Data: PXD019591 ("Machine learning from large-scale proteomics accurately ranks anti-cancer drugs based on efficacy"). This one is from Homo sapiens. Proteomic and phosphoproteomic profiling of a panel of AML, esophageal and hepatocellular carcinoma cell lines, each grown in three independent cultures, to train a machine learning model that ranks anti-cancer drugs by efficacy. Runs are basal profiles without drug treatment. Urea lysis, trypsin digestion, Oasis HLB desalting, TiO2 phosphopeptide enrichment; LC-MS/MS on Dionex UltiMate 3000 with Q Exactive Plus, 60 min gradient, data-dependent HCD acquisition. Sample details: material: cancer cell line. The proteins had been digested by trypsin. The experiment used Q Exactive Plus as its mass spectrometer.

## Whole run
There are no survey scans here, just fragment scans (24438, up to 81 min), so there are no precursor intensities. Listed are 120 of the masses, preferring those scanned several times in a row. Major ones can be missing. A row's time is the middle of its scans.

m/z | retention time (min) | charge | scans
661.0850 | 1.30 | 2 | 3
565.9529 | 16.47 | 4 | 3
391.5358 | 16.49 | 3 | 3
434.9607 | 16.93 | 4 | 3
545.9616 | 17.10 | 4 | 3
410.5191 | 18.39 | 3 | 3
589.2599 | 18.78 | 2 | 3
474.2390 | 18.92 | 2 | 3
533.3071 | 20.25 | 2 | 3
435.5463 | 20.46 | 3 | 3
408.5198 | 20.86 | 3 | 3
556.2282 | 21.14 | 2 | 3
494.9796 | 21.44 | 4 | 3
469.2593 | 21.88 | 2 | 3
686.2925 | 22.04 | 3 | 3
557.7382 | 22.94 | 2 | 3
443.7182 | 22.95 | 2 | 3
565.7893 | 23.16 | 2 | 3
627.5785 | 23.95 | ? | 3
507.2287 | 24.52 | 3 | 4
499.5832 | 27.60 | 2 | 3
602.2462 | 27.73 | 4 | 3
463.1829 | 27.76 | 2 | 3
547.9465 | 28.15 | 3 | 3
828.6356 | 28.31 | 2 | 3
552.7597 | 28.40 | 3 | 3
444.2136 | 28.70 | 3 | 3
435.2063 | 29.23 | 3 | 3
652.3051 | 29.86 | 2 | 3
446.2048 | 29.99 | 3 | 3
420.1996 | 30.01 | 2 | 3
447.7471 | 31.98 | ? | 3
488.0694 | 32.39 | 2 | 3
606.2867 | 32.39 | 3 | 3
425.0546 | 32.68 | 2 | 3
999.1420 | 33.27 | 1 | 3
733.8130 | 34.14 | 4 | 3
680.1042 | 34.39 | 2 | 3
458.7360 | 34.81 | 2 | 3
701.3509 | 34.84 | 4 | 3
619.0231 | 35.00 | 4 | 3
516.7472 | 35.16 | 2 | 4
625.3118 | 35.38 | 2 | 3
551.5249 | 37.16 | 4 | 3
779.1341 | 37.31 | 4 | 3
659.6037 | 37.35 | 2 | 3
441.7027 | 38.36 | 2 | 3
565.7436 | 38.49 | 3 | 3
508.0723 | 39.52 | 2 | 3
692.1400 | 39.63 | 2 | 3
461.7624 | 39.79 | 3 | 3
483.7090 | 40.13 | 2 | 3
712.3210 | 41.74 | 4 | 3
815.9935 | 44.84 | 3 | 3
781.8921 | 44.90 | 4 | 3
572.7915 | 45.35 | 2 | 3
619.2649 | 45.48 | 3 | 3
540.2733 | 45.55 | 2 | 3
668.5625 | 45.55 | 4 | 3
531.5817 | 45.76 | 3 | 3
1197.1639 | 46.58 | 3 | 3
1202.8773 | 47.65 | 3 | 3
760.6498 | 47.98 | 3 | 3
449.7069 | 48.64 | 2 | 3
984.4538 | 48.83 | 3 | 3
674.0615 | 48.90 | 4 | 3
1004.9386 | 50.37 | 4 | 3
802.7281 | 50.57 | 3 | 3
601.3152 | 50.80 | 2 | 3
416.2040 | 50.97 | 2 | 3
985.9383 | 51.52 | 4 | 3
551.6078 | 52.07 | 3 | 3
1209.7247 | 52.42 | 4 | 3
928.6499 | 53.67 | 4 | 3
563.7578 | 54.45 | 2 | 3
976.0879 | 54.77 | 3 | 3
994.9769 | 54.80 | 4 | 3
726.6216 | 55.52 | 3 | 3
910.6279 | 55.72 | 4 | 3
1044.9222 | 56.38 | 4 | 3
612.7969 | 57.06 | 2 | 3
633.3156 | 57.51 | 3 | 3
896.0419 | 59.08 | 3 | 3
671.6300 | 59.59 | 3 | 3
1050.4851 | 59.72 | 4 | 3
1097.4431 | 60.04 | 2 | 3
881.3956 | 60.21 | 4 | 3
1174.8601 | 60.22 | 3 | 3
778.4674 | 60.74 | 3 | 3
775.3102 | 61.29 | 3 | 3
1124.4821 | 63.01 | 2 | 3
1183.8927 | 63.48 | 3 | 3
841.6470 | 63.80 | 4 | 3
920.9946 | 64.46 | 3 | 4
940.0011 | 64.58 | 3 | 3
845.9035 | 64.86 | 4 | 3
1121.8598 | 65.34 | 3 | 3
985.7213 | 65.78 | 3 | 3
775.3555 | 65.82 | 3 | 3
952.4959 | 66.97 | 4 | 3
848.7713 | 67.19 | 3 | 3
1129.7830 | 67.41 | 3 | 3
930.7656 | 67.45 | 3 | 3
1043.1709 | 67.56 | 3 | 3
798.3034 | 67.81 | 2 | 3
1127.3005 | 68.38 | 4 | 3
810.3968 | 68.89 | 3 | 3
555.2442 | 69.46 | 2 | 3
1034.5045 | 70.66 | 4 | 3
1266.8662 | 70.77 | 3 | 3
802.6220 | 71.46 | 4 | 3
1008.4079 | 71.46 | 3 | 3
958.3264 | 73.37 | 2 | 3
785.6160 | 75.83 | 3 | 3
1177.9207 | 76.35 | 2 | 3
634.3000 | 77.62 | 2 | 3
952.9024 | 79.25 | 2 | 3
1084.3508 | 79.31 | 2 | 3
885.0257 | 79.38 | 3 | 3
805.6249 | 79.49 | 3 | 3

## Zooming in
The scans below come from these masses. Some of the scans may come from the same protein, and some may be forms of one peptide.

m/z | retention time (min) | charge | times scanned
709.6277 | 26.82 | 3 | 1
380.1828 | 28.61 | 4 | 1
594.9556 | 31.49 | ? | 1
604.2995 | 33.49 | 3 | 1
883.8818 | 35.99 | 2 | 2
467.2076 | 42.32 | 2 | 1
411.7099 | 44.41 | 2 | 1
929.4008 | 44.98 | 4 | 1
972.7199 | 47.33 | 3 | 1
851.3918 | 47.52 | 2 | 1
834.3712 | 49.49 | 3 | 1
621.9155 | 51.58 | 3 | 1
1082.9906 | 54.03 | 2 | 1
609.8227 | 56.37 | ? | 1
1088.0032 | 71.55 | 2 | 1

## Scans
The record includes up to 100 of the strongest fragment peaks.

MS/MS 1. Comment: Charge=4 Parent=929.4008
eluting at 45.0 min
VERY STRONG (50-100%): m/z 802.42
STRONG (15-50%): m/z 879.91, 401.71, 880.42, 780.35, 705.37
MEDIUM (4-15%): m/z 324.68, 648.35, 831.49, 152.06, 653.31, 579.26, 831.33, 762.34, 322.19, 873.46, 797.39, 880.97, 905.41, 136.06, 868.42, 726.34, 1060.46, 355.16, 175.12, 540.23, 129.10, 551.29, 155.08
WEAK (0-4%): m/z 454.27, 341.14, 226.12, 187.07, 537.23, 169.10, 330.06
What each peak is:
| m/z | ion |
|---|---|
| 129.10 | a2+ |
| 155.08 | int(GP) |
| 169.10 | int(PA) |
| 175.12 | y1+ |
| 187.07 | int(AD) |
| 226.12 | int(GPA) |
| 322.19 | y2+ |
| 324.68 | y6++ |
| 341.14 | int(GPAD) |
| 355.16 | int(PAAD) |
| 401.71 | y8++ |
| 537.23 | b6-H2O+ |
| 551.29 | y5+ |
| 648.35 | y6+ |
| 705.37 | y7+ |
| 762.34 | b9-H2O+ |
| 780.35 | b9+ |
| 802.42 | y8+ |
| 873.46 | y9+ |
Leading candidate: VGPADDGPAPS(ph)GEEEGEGGGEAGGKEPAADAAPGPSAAFR (prob. 60%); alternatively another sequence or form (prob. 40%)
Source protein: General transcription factor 3C polypeptide 4 (GTF3C4, Q9UKN8), if the peptide is right

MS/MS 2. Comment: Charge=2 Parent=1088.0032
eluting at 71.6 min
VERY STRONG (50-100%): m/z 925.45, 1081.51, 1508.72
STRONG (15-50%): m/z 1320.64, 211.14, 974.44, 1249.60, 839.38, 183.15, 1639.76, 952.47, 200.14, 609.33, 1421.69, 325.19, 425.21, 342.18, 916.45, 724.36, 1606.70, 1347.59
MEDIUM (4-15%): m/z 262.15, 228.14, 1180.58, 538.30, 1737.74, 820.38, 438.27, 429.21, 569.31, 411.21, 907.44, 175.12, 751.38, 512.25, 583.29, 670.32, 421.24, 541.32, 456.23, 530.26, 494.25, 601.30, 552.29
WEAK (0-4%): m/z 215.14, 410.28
What each peak is:
| m/z | ion |
|---|---|
| 175.12 | y1+ |
| 183.15 | int(LP-CO) |
| 200.14 | a2+ |
| 211.14 | int(LP) |
| 228.14 | b2+ |
| 262.15 | y2+ |
| 325.19 | b3+ |
| 342.18 | int(PIM) |
| 410.28 | a4+ |
| 421.24 | b4-NH3+ |
| 425.21 | y3+ |
| 429.21 | int(PIMS) |
| 438.27 | b4+ |
| 530.26 | int(PIMST) |
| 538.30 | y4+ |
| 541.32 | a5+ |
| 552.29 | b5-NH3+ |
| 569.31 | b5+ |
| 601.30 | int(PIMSTA) |
| 609.33 | y5+ |
| 724.36 | y6+ |
| 820.38 | y15-H3PO4++ |
| 839.38 | y7+ |
| 925.45 | y17-H3PO4++ |
| 952.47 | y8+ |
| 974.44 | y17++ |
| 1081.51 | y9+ |
| 1180.58 | y10+ |
| 1249.60 | y11-H3PO4+ |
| 1320.64 | y12-H3PO4+ |
| 1347.59 | y11+ |
| 1421.69 | y13-H3PO4+ |
| 1508.72 | y14-H3PO4+ |
| 1606.70 | y14+ |
| 1639.76 | y15-H3PO4+ |
| 1737.74 | y15+ |
Leading candidate: NLPIMSTAS(ph)VEIDDALYSR (prob. 99%)
Source protein: Ubiquitin-like modifier-activating enzyme 6 (UBA6, A0AVT1)

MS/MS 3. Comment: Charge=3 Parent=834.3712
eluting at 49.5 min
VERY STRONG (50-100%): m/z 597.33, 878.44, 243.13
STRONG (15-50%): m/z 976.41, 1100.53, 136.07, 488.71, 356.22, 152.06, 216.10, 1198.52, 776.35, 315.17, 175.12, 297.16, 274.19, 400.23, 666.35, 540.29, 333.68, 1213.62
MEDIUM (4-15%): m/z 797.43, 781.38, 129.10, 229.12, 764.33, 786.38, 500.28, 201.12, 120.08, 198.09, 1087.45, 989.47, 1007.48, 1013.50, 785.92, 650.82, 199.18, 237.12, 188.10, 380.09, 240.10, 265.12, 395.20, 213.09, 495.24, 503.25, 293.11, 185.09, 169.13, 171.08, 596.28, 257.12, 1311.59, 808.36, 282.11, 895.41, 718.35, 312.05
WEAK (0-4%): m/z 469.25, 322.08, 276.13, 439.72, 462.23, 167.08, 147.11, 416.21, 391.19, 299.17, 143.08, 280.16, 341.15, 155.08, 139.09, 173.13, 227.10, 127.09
What each peak is:
| m/z | ion |
|---|---|
| 120.08 | immonium F |
| 173.13 | int(TV-CO) |
| 175.12 | y1+ |
| 185.09 | int(PD-CO) |
| 188.10 | a2+ |
| 198.09 | b2-H2O+ |
| 201.12 | int(TV) |
| 213.09 | int(PD) |
| 216.10 | b2+ |
| 227.10 | int(EP) |
| 229.12 | int(EV) |
| 237.12 | int(TY-CO) |
| 257.12 | int(QQ) |
| 265.12 | int(TY) |
| 274.19 | y2+ |
| 276.13 | int(FQ) |
| 293.11 | int(YE) |
| 297.16 | b3-H2O+ |
| 299.17 | y5++ |
| 315.17 | b3+ |
| 333.68 | y6-H3PO4++ |
| 380.09 | int(PDS(ph)) |
| 391.19 | y7-H3PO4++ |
| 439.72 | y8-H3PO4++ |
| 462.23 | b4+ |
| 488.71 | y8++ |
| 500.28 | y4+ |
| 597.33 | y5+ |
| 666.35 | y6-H3PO4+ |
| 718.35 | b6+ |
| 764.33 | y6+ |
| 781.38 | y7-H3PO4+ |
| 878.44 | y8-H3PO4+ |
| 976.41 | y8+ |
| 1007.48 | y9-H3PO4+ |
Leading candidate: NTVFQQGTQQTYEPDS(ph)PPEVR (prob. 99%)
Source protein: 5'-3' DNA helicase ZGRF1 (ZGRF1, Q86YA3)

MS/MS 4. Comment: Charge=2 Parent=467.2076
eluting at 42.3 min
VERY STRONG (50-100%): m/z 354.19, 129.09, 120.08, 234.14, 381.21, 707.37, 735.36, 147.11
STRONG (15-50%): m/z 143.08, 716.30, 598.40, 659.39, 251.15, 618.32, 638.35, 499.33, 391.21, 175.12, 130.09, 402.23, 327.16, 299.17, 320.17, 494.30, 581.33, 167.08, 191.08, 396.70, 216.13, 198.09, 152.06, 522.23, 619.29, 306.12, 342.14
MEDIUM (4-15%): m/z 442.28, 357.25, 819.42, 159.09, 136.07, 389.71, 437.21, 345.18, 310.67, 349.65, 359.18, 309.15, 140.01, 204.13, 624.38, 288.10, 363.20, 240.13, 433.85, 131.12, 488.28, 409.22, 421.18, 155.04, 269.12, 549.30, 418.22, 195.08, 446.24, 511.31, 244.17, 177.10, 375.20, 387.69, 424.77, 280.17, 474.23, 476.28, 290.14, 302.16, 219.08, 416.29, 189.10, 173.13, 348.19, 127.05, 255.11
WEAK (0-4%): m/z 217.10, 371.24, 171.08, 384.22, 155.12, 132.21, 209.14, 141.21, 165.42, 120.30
What each peak is:
| m/z | ion |
|---|---|
| 120.08 | immonium F |
| 130.09 | y1-NH3+ |
| 147.11 | y1+ |
| 198.09 | b3-H3PO4+ |
| 216.13 | y2-H2O+ |
| 234.14 | y2+ |
| 255.11 | b4-H3PO4+ |
| 310.67 | y6-H2O++ |
| 342.14 | b5-H3PO4+ |
| 348.19 | int(SIF) |
| 354.19 | y7-H3PO4++ |
| 363.20 | y3-H2O+ |
| 381.21 | y3+ |
| 389.71 | y8-H3PO4++ |
| 418.22 | parent-H3PO4++ |
| 476.28 | y4-H2O+ |
| 494.30 | y4+ |
| 581.33 | y5+ |
| 638.35 | y6+ |
| 707.37 | y7-H3PO4+ |
Leading candidate: GAS(ph)GSIFSK (prob. 99%)
Source protein: Serine/threonine-protein kinase MARK2 (MARK2, Q7KZI7)

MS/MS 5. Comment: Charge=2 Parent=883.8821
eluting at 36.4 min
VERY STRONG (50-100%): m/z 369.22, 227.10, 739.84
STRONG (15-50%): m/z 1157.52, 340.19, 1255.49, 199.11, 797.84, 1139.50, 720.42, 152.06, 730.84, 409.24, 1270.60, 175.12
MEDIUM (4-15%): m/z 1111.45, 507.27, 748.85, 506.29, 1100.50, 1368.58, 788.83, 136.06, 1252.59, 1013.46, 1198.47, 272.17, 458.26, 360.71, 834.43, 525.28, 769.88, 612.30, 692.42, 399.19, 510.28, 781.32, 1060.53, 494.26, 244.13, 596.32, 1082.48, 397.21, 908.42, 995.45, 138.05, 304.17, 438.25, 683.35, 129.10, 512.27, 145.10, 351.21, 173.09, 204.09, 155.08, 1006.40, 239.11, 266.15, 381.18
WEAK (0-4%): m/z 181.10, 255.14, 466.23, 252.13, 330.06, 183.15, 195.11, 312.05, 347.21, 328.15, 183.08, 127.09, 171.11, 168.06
What each peak is:
| m/z | ion |
|---|---|
| 145.10 | a2+ |
| 155.08 | b2-H2O+ |
| 171.11 | int(LG) |
| 173.09 | b2+ |
| 175.12 | y1+ |
| 181.10 | int(TP-H2O) |
| 195.11 | int(PP) |
| 199.11 | int(TP) |
| 227.10 | int(PE) |
| 252.13 | b3-H2O+ |
| 255.14 | y2-NH3+ |
| 272.17 | y2+ |
| 328.15 | int(TPE) |
| 340.19 | int(PEL) |
| 351.21 | y3-H2O+ |
| 369.22 | y3+ |
| 381.18 | b4-H2O+ |
| 397.21 | int(PELG) |
| 399.19 | b4+ |
| 438.25 | y4-H3PO4+ |
| 494.26 | b5-H2O+ |
| 512.27 | b5+ |
| 525.28 | y5-H3PO4+ |
| 596.32 | y6-H3PO4+ |
| 683.35 | y7-H3PO4+ |
| 748.85 | y15-H3PO4++ |
| 781.32 | y7+ |
| 788.83 | y15-H2O++ |
| 797.84 | y15++ |
| 1006.40 | y9-H2O+ |
| 1013.46 | y10-H3PO4+ |
| 1100.50 | y11-H3PO4+ |
| 1111.45 | y10+ |
| 1157.52 | y12-H3PO4+ |
| 1198.47 | y11+ |
| 1255.49 | y12+ |
| 1270.60 | y13-H3PO4+ |
| 1368.58 | y13+ |
Leading candidate: ATPELGSSENSASS(ph)PPR (prob. 95%)
Source protein: Fanconi anemia group J protein (BRIP1, Q9BX63)

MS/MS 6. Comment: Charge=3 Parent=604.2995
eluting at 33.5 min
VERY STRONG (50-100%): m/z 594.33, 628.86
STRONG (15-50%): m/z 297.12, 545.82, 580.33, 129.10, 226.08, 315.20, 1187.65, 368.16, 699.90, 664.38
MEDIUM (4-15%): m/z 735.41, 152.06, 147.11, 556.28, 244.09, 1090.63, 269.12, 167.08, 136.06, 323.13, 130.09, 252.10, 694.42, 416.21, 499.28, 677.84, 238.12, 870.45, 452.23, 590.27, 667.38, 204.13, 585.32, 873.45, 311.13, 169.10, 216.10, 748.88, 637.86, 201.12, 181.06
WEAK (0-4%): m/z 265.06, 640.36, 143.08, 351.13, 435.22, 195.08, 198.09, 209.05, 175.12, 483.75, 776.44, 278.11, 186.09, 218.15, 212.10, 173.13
What each peak is:
| m/z | ion |
|---|---|
| 129.10 | y1-H2O+ |
| 130.09 | y1-NH3+ |
| 143.08 | int(AA) |
| 147.11 | y1+ |
| 169.10 | int(AP) |
| 186.09 | int(NA) |
| 201.12 | y2-NH3+ |
| 216.10 | a2+ |
| 218.15 | y2+ |
| 226.08 | b2-H2O+ |
| 244.09 | b2+ |
| 265.06 | int(PS(ph)) |
| 297.12 | b3-H2O+ |
| 315.20 | y3+ |
| 368.16 | b4-H2O+ |
| 499.28 | y5+ |
| 545.82 | y11++ |
| 580.33 | y12-H3PO4++ |
| 628.86 | y13-H3PO4++ |
| 664.38 | y14-H3PO4++ |
| 667.38 | y7+ |
| 677.84 | y13++ |
| 699.90 | y15-H3PO4++ |
| 735.41 | y16-H3PO4++ |
| 748.88 | y15++ |
| 1090.63 | y11+ |
Leading candidate: ENAAAPS(ph)PVRAPAPSPAK (prob. 99%)
Source protein: Paralemmin-1 (PALM, O75781)

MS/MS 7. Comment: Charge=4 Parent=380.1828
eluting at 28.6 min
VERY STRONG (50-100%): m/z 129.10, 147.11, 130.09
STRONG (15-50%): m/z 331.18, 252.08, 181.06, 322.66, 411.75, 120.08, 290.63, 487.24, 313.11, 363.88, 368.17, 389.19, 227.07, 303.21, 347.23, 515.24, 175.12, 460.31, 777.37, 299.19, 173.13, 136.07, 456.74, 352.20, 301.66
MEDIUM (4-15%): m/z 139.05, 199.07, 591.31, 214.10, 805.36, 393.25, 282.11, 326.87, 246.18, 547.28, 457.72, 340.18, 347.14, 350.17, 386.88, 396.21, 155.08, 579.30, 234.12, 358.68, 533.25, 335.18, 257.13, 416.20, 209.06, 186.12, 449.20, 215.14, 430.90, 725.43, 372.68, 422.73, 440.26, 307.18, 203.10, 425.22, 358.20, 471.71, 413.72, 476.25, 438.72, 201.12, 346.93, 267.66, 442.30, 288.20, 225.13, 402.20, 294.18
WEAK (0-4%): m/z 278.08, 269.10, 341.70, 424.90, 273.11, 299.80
What each peak is:
| m/z | ion |
|---|---|
| 129.10 | y1-H2O+ |
| 130.09 | y1-NH3+ |
| 147.11 | y1+ |
| 227.07 | b2-H2O+ |
| 246.18 | y2+ |
| 299.19 | y5++ |
| 326.87 | y9+++ |
| 347.23 | y3+ |
| 352.20 | int(HLT) |
| 411.75 | y8++ |
| 442.30 | y4-H2O+ |
| 460.31 | y4+ |
| 725.43 | y7+ |
Leading candidate: EDS(ph)QRPGAHLTVK (prob. 99%)
Source protein: Heterogeneous nuclear ribonucleoprotein A1 (HNRNPA1, P09651) (or a close relative)

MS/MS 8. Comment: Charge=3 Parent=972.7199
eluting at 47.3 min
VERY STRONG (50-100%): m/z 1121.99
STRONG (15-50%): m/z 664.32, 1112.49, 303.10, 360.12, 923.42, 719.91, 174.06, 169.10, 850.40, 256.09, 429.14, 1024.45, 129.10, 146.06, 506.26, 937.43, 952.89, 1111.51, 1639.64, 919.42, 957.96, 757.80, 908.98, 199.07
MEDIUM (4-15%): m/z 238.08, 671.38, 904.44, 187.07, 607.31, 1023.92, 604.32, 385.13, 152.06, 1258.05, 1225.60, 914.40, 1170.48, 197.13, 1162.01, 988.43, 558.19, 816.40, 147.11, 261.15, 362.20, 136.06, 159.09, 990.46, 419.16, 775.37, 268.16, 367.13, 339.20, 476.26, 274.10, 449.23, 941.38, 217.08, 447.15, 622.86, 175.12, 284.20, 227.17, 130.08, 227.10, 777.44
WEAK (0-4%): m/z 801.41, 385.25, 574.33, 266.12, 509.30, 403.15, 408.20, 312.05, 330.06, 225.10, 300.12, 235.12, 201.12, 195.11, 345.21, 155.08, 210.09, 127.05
What each peak is:
| m/z | ion |
|---|---|
| 129.10 | y1-H2O+ |
| 146.06 | a1+ |
| 147.11 | y1+ |
| 159.09 | immonium W |
| 174.06 | b1+ |
| 187.07 | int(EG) |
| 197.13 | int(PV) |
| 199.07 | int(SE-H2O) |
| 217.08 | int(SE) |
| 256.09 | int(EGS-H2O) |
| 261.15 | y2+ |
| 266.12 | int(HQ) |
| 268.16 | int(PVA) |
| 274.10 | int(EGS) |
| 303.10 | b2+ |
| 339.20 | int(PVAA) |
| 360.12 | b3+ |
| 362.20 | y3+ |
| 403.15 | int(EGSE) |
| 408.20 | int(AAHQ) |
| 419.16 | a4+ |
| 429.14 | b4-H2O+ |
| 447.15 | b4+ |
| 449.23 | y4+ |
| 476.26 | int(PVAAH) |
| 506.26 | y5+ |
| 558.19 | b5-H2O+ |
| 607.31 | y6+ |
| 664.32 | y7+ |
| 850.40 | y8+ |
| 919.42 | y9-H2O+ |
| 937.43 | y9+ |
| 952.89 | y18-H3PO4++ |
| 1023.92 | y20-H3PO4++ |
| 1121.99 | y22-H3PO4++ |
Leading candidate: (ac)-MEGSEPVAAHQGEEAS(ph)C(cam)SSWGTGSTNK (prob. 95%)
Source protein: Ubiquitin-like modifier-activating enzyme 6 (UBA6, A0AVT1)

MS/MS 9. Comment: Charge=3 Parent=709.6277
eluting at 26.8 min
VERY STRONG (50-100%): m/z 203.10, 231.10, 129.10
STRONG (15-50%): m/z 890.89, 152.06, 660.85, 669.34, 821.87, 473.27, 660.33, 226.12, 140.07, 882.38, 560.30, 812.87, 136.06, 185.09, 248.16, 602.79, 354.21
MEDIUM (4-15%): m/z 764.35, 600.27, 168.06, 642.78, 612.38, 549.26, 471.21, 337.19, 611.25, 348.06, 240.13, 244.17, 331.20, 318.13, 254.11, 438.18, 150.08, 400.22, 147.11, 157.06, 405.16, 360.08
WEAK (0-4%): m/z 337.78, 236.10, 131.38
What each peak is:
| m/z | ion |
|---|---|
| 203.10 | a2+ |
| 231.10 | b2+ |
| 248.16 | y2+ |
| 318.13 | b3+ |
| 354.21 | int(PQK) |
| 405.16 | b4+ |
| 473.27 | y4+ |
| 560.30 | y5+ |
| 764.35 | y14-H3PO4++ |
| 812.87 | y15-H3PO4++ |
Leading candidate: TESSPSEASQHS(ph)MQSPQKT (prob. 40%); alternatively TESSPSEASQHSMQS(ph)PQKT (prob. 15%); alternatively TESSPSEAS(ph)QHSMQSPQKT (prob. 15%); alternatively TESSPS(ph)EASQHSMQSPQKT (prob. 15%); alternatively another sequence or form (prob. 15%)
Source protein: Sex comb on midleg-like protein 2 (SCML2, Q9UQR0)

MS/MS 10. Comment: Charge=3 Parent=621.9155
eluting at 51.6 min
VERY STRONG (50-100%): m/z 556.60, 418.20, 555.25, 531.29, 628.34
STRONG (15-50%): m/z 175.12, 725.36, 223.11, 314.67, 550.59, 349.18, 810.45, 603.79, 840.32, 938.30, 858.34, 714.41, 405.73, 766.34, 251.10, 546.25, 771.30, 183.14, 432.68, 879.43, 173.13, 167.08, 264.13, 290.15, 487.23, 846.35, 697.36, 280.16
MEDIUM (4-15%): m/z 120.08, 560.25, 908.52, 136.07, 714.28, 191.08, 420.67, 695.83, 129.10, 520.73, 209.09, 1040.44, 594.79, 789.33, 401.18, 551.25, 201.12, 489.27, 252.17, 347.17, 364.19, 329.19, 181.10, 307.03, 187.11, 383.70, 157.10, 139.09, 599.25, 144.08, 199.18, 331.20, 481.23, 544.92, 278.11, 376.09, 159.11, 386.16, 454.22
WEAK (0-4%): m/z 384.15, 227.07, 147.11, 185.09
What each peak is:
| m/z | ion |
|---|---|
| 157.10 | int(PS-CO) |
| 167.08 | int(PS-H2O) |
| 173.13 | int(SL-CO) |
| 175.12 | y1+ |
| 181.10 | a2+ |
| 185.09 | int(PS) |
| 191.08 | b2-H2O+ |
| 201.12 | int(SL) |
| 209.09 | b2+ |
| 278.11 | b3-H3PO4+ |
| 290.15 | y2+ |
| 314.67 | y5++ |
| 349.18 | y6-H3PO4++ |
| 376.09 | b3+ |
| 386.16 | b8-H3PO4++ |
| 401.18 | y3-NH3+ |
| 405.73 | y7-H3PO4++ |
| 418.20 | y3+ |
| 531.29 | y4+ |
| 599.25 | b6-H3PO4+ |
| 603.79 | y11-H3PO4++ |
| 628.34 | y5+ |
| 695.83 | y13-H3PO4++ |
| 697.36 | y6-H3PO4+ |
| 714.28 | b7-H3PO4+ |
| 771.30 | b8-H3PO4+ |
| 810.45 | y7-H3PO4+ |
| 858.34 | b9-H3PO4+ |
| 938.30 | b9-H2O+ |
Leading candidate: (pyro)-QPS(ph)PSHDGSLS(ph)PLQDR (prob. 98%)
Source protein: Protein phosphatase 1 regulatory subunit 14A (PPP1R14A, Q96A00)

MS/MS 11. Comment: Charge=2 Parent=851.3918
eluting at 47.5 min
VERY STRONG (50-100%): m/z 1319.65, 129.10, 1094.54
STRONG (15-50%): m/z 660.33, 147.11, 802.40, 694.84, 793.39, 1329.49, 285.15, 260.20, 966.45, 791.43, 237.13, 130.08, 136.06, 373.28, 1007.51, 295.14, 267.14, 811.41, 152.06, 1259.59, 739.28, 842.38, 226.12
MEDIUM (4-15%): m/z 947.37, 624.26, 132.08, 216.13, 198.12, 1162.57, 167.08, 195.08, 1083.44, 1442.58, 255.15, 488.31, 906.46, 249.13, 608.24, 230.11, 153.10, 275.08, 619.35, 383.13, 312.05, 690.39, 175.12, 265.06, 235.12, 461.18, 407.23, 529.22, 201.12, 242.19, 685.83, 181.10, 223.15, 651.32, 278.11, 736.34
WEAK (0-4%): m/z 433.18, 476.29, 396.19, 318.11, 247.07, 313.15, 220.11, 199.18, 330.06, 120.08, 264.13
What each peak is:
| m/z | ion |
|---|---|
| 129.10 | y1-H2O+ |
| 130.08 | y1-NH3+ |
| 147.11 | y1+ |
| 198.12 | b2-H2O+ |
| 216.13 | b2+ |
| 226.12 | int(PQ) |
| 242.19 | y2-H2O+ |
| 247.07 | int(MD) |
| 260.20 | y2+ |
| 265.06 | int(S(ph)P) |
| 285.15 | b3-H3PO4+ |
| 295.14 | int(PQS-H2O) |
| 313.15 | int(PQS) |
| 318.11 | int(AMD) |
| 373.28 | y3+ |
| 383.13 | b3+ |
| 488.31 | y4+ |
| 529.22 | int(PQSTD) |
| 608.24 | b5+ |
| 619.35 | y5+ |
| 651.32 | y12-H2O++ |
| 660.33 | y12++ |
| 690.39 | y6+ |
| 694.84 | y13-H3PO4++ |
| 791.43 | y7+ |
| 802.40 | parent-H3PO4++ |
| 842.38 | parent-H2O++ |
| 906.46 | y8+ |
| 1007.51 | y9+ |
| 1083.44 | b10+ |
| 1094.54 | y10+ |
| 1319.65 | y12+ |
| 1329.49 | b12+ |
| 1442.58 | b13+ |
Leading candidate: KSS(ph)PQSTDTAMDLLK (prob. 98%)
Source protein: HMG domain-containing protein 4 (HMGXB4, Q9UGU5)

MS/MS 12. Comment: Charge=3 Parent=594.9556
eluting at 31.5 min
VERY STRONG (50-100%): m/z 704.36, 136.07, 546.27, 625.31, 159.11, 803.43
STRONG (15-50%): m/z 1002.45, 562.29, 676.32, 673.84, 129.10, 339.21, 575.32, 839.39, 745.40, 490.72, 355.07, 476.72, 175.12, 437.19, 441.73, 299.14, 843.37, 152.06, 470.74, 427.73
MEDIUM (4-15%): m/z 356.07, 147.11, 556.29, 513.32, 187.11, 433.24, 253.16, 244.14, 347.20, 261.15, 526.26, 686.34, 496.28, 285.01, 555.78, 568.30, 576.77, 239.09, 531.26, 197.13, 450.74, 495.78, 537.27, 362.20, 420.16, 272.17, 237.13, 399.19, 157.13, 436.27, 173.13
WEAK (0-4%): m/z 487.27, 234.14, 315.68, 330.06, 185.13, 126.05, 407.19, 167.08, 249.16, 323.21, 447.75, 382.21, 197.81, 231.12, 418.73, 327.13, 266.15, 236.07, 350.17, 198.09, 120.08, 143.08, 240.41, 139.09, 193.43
What each peak is:
| m/z | ion |
|---|---|
| 175.12 | y1+ |
| 237.13 | int(HV) |
| 253.16 | b2-NH3+ |
| 339.21 | b3-H3PO4+ |
| 347.20 | y3+ |
| 407.19 | int(PPPD) |
| 420.16 | b3-NH3+ |
| 436.27 | b4-H3PO4+ |
| 437.19 | b3+ |
| 441.73 | b8-H3PO4++ |
| 470.74 | y8++ |
| 490.72 | b8++ |
| 531.26 | b9-H2O++ |
| 555.78 | b10-H3PO4++ |
| 562.29 | parent-H3PO4+++ |
| 575.32 | y5+ |
| 625.31 | y11++ |
| 673.84 | y12++ |
| 686.34 | y6-H2O+ |
| 704.36 | y6+ |
| 745.40 | b7-H3PO4+ |
| 803.43 | y7+ |
| 843.37 | b7+ |
Leading candidate: IRS(ph)PPPDHVEVETAR (prob. 99%)
Source protein: 5'-3' DNA helicase ZGRF1 (ZGRF1, Q86YA3)

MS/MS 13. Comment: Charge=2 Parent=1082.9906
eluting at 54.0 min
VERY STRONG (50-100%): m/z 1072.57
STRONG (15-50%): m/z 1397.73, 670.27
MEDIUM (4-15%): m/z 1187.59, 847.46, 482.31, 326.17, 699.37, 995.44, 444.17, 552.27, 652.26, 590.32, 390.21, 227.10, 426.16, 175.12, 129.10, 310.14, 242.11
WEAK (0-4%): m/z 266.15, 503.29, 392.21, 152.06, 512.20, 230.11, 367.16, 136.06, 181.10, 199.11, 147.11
What each peak is:
| m/z | ion |
|---|---|
| 175.12 | y1+ |
| 199.11 | int(PE-CO) |
| 227.10 | int(PE) |
| 326.17 | int(PLD) |
| 390.21 | y3+ |
| 444.17 | b5-H3PO4+ |
| 503.29 | y4+ |
| 552.27 | int(PEPLD) |
| 590.32 | y5+ |
| 670.27 | b7-H3PO4+ |
| 699.37 | y13++ |
| 847.46 | y8+ |
| 995.44 | b10-H3PO4+ |
| 1072.57 | y10+ |
| 1187.59 | y11+ |
| 1397.73 | y13+ |
Leading candidate: SDTGT(ph)PEPLDPQGSLSLSQR (prob. 70%); alternatively S(ph)DTGTPEPLDPQGSLSLSQR (prob. 10%); alternatively another sequence or form (prob. 20%)
Source protein: Rho GTPase-activating protein 9 (ARHGAP9, Q9BRR9)

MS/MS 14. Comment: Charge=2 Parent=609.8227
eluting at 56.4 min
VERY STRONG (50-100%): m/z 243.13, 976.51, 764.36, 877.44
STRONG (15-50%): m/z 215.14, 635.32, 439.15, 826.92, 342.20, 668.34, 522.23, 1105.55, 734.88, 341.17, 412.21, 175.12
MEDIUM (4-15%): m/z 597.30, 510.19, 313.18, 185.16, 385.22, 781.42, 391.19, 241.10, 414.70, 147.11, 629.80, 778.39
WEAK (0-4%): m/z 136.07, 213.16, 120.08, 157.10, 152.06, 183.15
What each peak is:
| m/z | ion |
|---|---|
| 175.12 | y1+ |
| 185.16 | int(VI-CO) |
| 213.16 | int(VI) |
| 215.14 | a2+ |
| 243.13 | b2+ |
| 342.20 | b3+ |
| 391.19 | y3+ |
| 522.23 | y4+ |
| 635.32 | y5+ |
| 764.36 | y6+ |
| 877.44 | y7+ |
| 976.51 | y8+ |
| 1105.55 | y9+ |
Leading candidate: IEVIEIMTDR (prob. 99%)
Source protein: Heterogeneous nuclear ribonucleoprotein A1 (HNRNPA1, P09651) (or a close relative)
Probable co-eluting peptide: RLDPDAIPSPIQVIEDDRNNR [z=4] - b3+ 385.22, b5+ 597.30, b6+ 668.34, b7+ 781.42

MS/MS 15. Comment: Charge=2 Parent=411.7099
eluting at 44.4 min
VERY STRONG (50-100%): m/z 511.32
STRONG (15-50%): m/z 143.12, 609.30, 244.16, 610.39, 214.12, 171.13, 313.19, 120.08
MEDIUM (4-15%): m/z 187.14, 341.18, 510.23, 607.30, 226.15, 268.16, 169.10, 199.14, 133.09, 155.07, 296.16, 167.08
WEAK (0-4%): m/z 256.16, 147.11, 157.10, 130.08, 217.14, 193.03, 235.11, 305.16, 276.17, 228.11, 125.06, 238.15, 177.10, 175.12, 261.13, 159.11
What each peak is: no assignments
Leading candidate: unknown

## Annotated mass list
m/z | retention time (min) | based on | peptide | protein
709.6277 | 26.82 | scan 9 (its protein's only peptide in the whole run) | TESSPSEASQHS(ph)MQSPQKT (site uncertain) | SCML2 (rests on one peptide)
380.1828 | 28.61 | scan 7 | EDS(ph)QRPGAHLTVK | HNRNPA1 (or a close relative)
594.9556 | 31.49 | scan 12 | IRS(ph)PPPDHVEVETAR | ZGRF1
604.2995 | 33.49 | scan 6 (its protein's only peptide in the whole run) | ENAAAPS(ph)PVRAPAPSPAK | PALM (rests on one peptide)
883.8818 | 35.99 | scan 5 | ATPELGSSENSASS(ph)PPR | BRIP1
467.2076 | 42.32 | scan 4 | GAS(ph)GSIFSK | MARK2
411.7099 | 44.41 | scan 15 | unassigned | -
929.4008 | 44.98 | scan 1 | VGPADDGPAPS(ph)GEEEGEGGGEAGGKEPAADAAPGPSAAFR (uncertain) | GTF3C4, if the peptide is right
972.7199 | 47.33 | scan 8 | (ac)-MEGSEPVAAHQGEEAS(ph)C(cam)SSWGTGSTNK | UBA6
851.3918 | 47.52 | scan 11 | KSS(ph)PQSTDTAMDLLK | HMGXB4
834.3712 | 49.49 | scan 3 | NTVFQQGTQQTYEPDS(ph)PPEVR | ZGRF1
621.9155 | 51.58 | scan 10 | (pyro)-QPS(ph)PSHDGSLS(ph)PLQDR | PPP1R14A
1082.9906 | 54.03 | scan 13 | SDTGT(ph)PEPLDPQGSLSLSQR (site uncertain) | ARHGAP9
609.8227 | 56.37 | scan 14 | IEVIEIMTDR | HNRNPA1 (or a close relative)
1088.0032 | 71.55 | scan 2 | NLPIMSTAS(ph)VEIDDALYSR | UBA6

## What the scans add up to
- Scans 2 and 8: 2 peptides of Ubiquitin-like modifier-activating enzyme 6 (UBA6, A0AVT1). These scans cover residues 1-46 of its 1052 residues.
- Scans 3 and 12: 2 peptides of 5'-3' DNA helicase ZGRF1 (ZGRF1, Q86YA3). These scans cover residues 791-805 and 849-869 of its 2104 residues.
- Scans 7 and 14: 2 peptides of Heterogeneous nuclear ribonucleoprotein A1 (HNRNPA1, P09651). These scans cover residues 93-105 and 131-140 of its 372 residues. Each could also come from a close relative.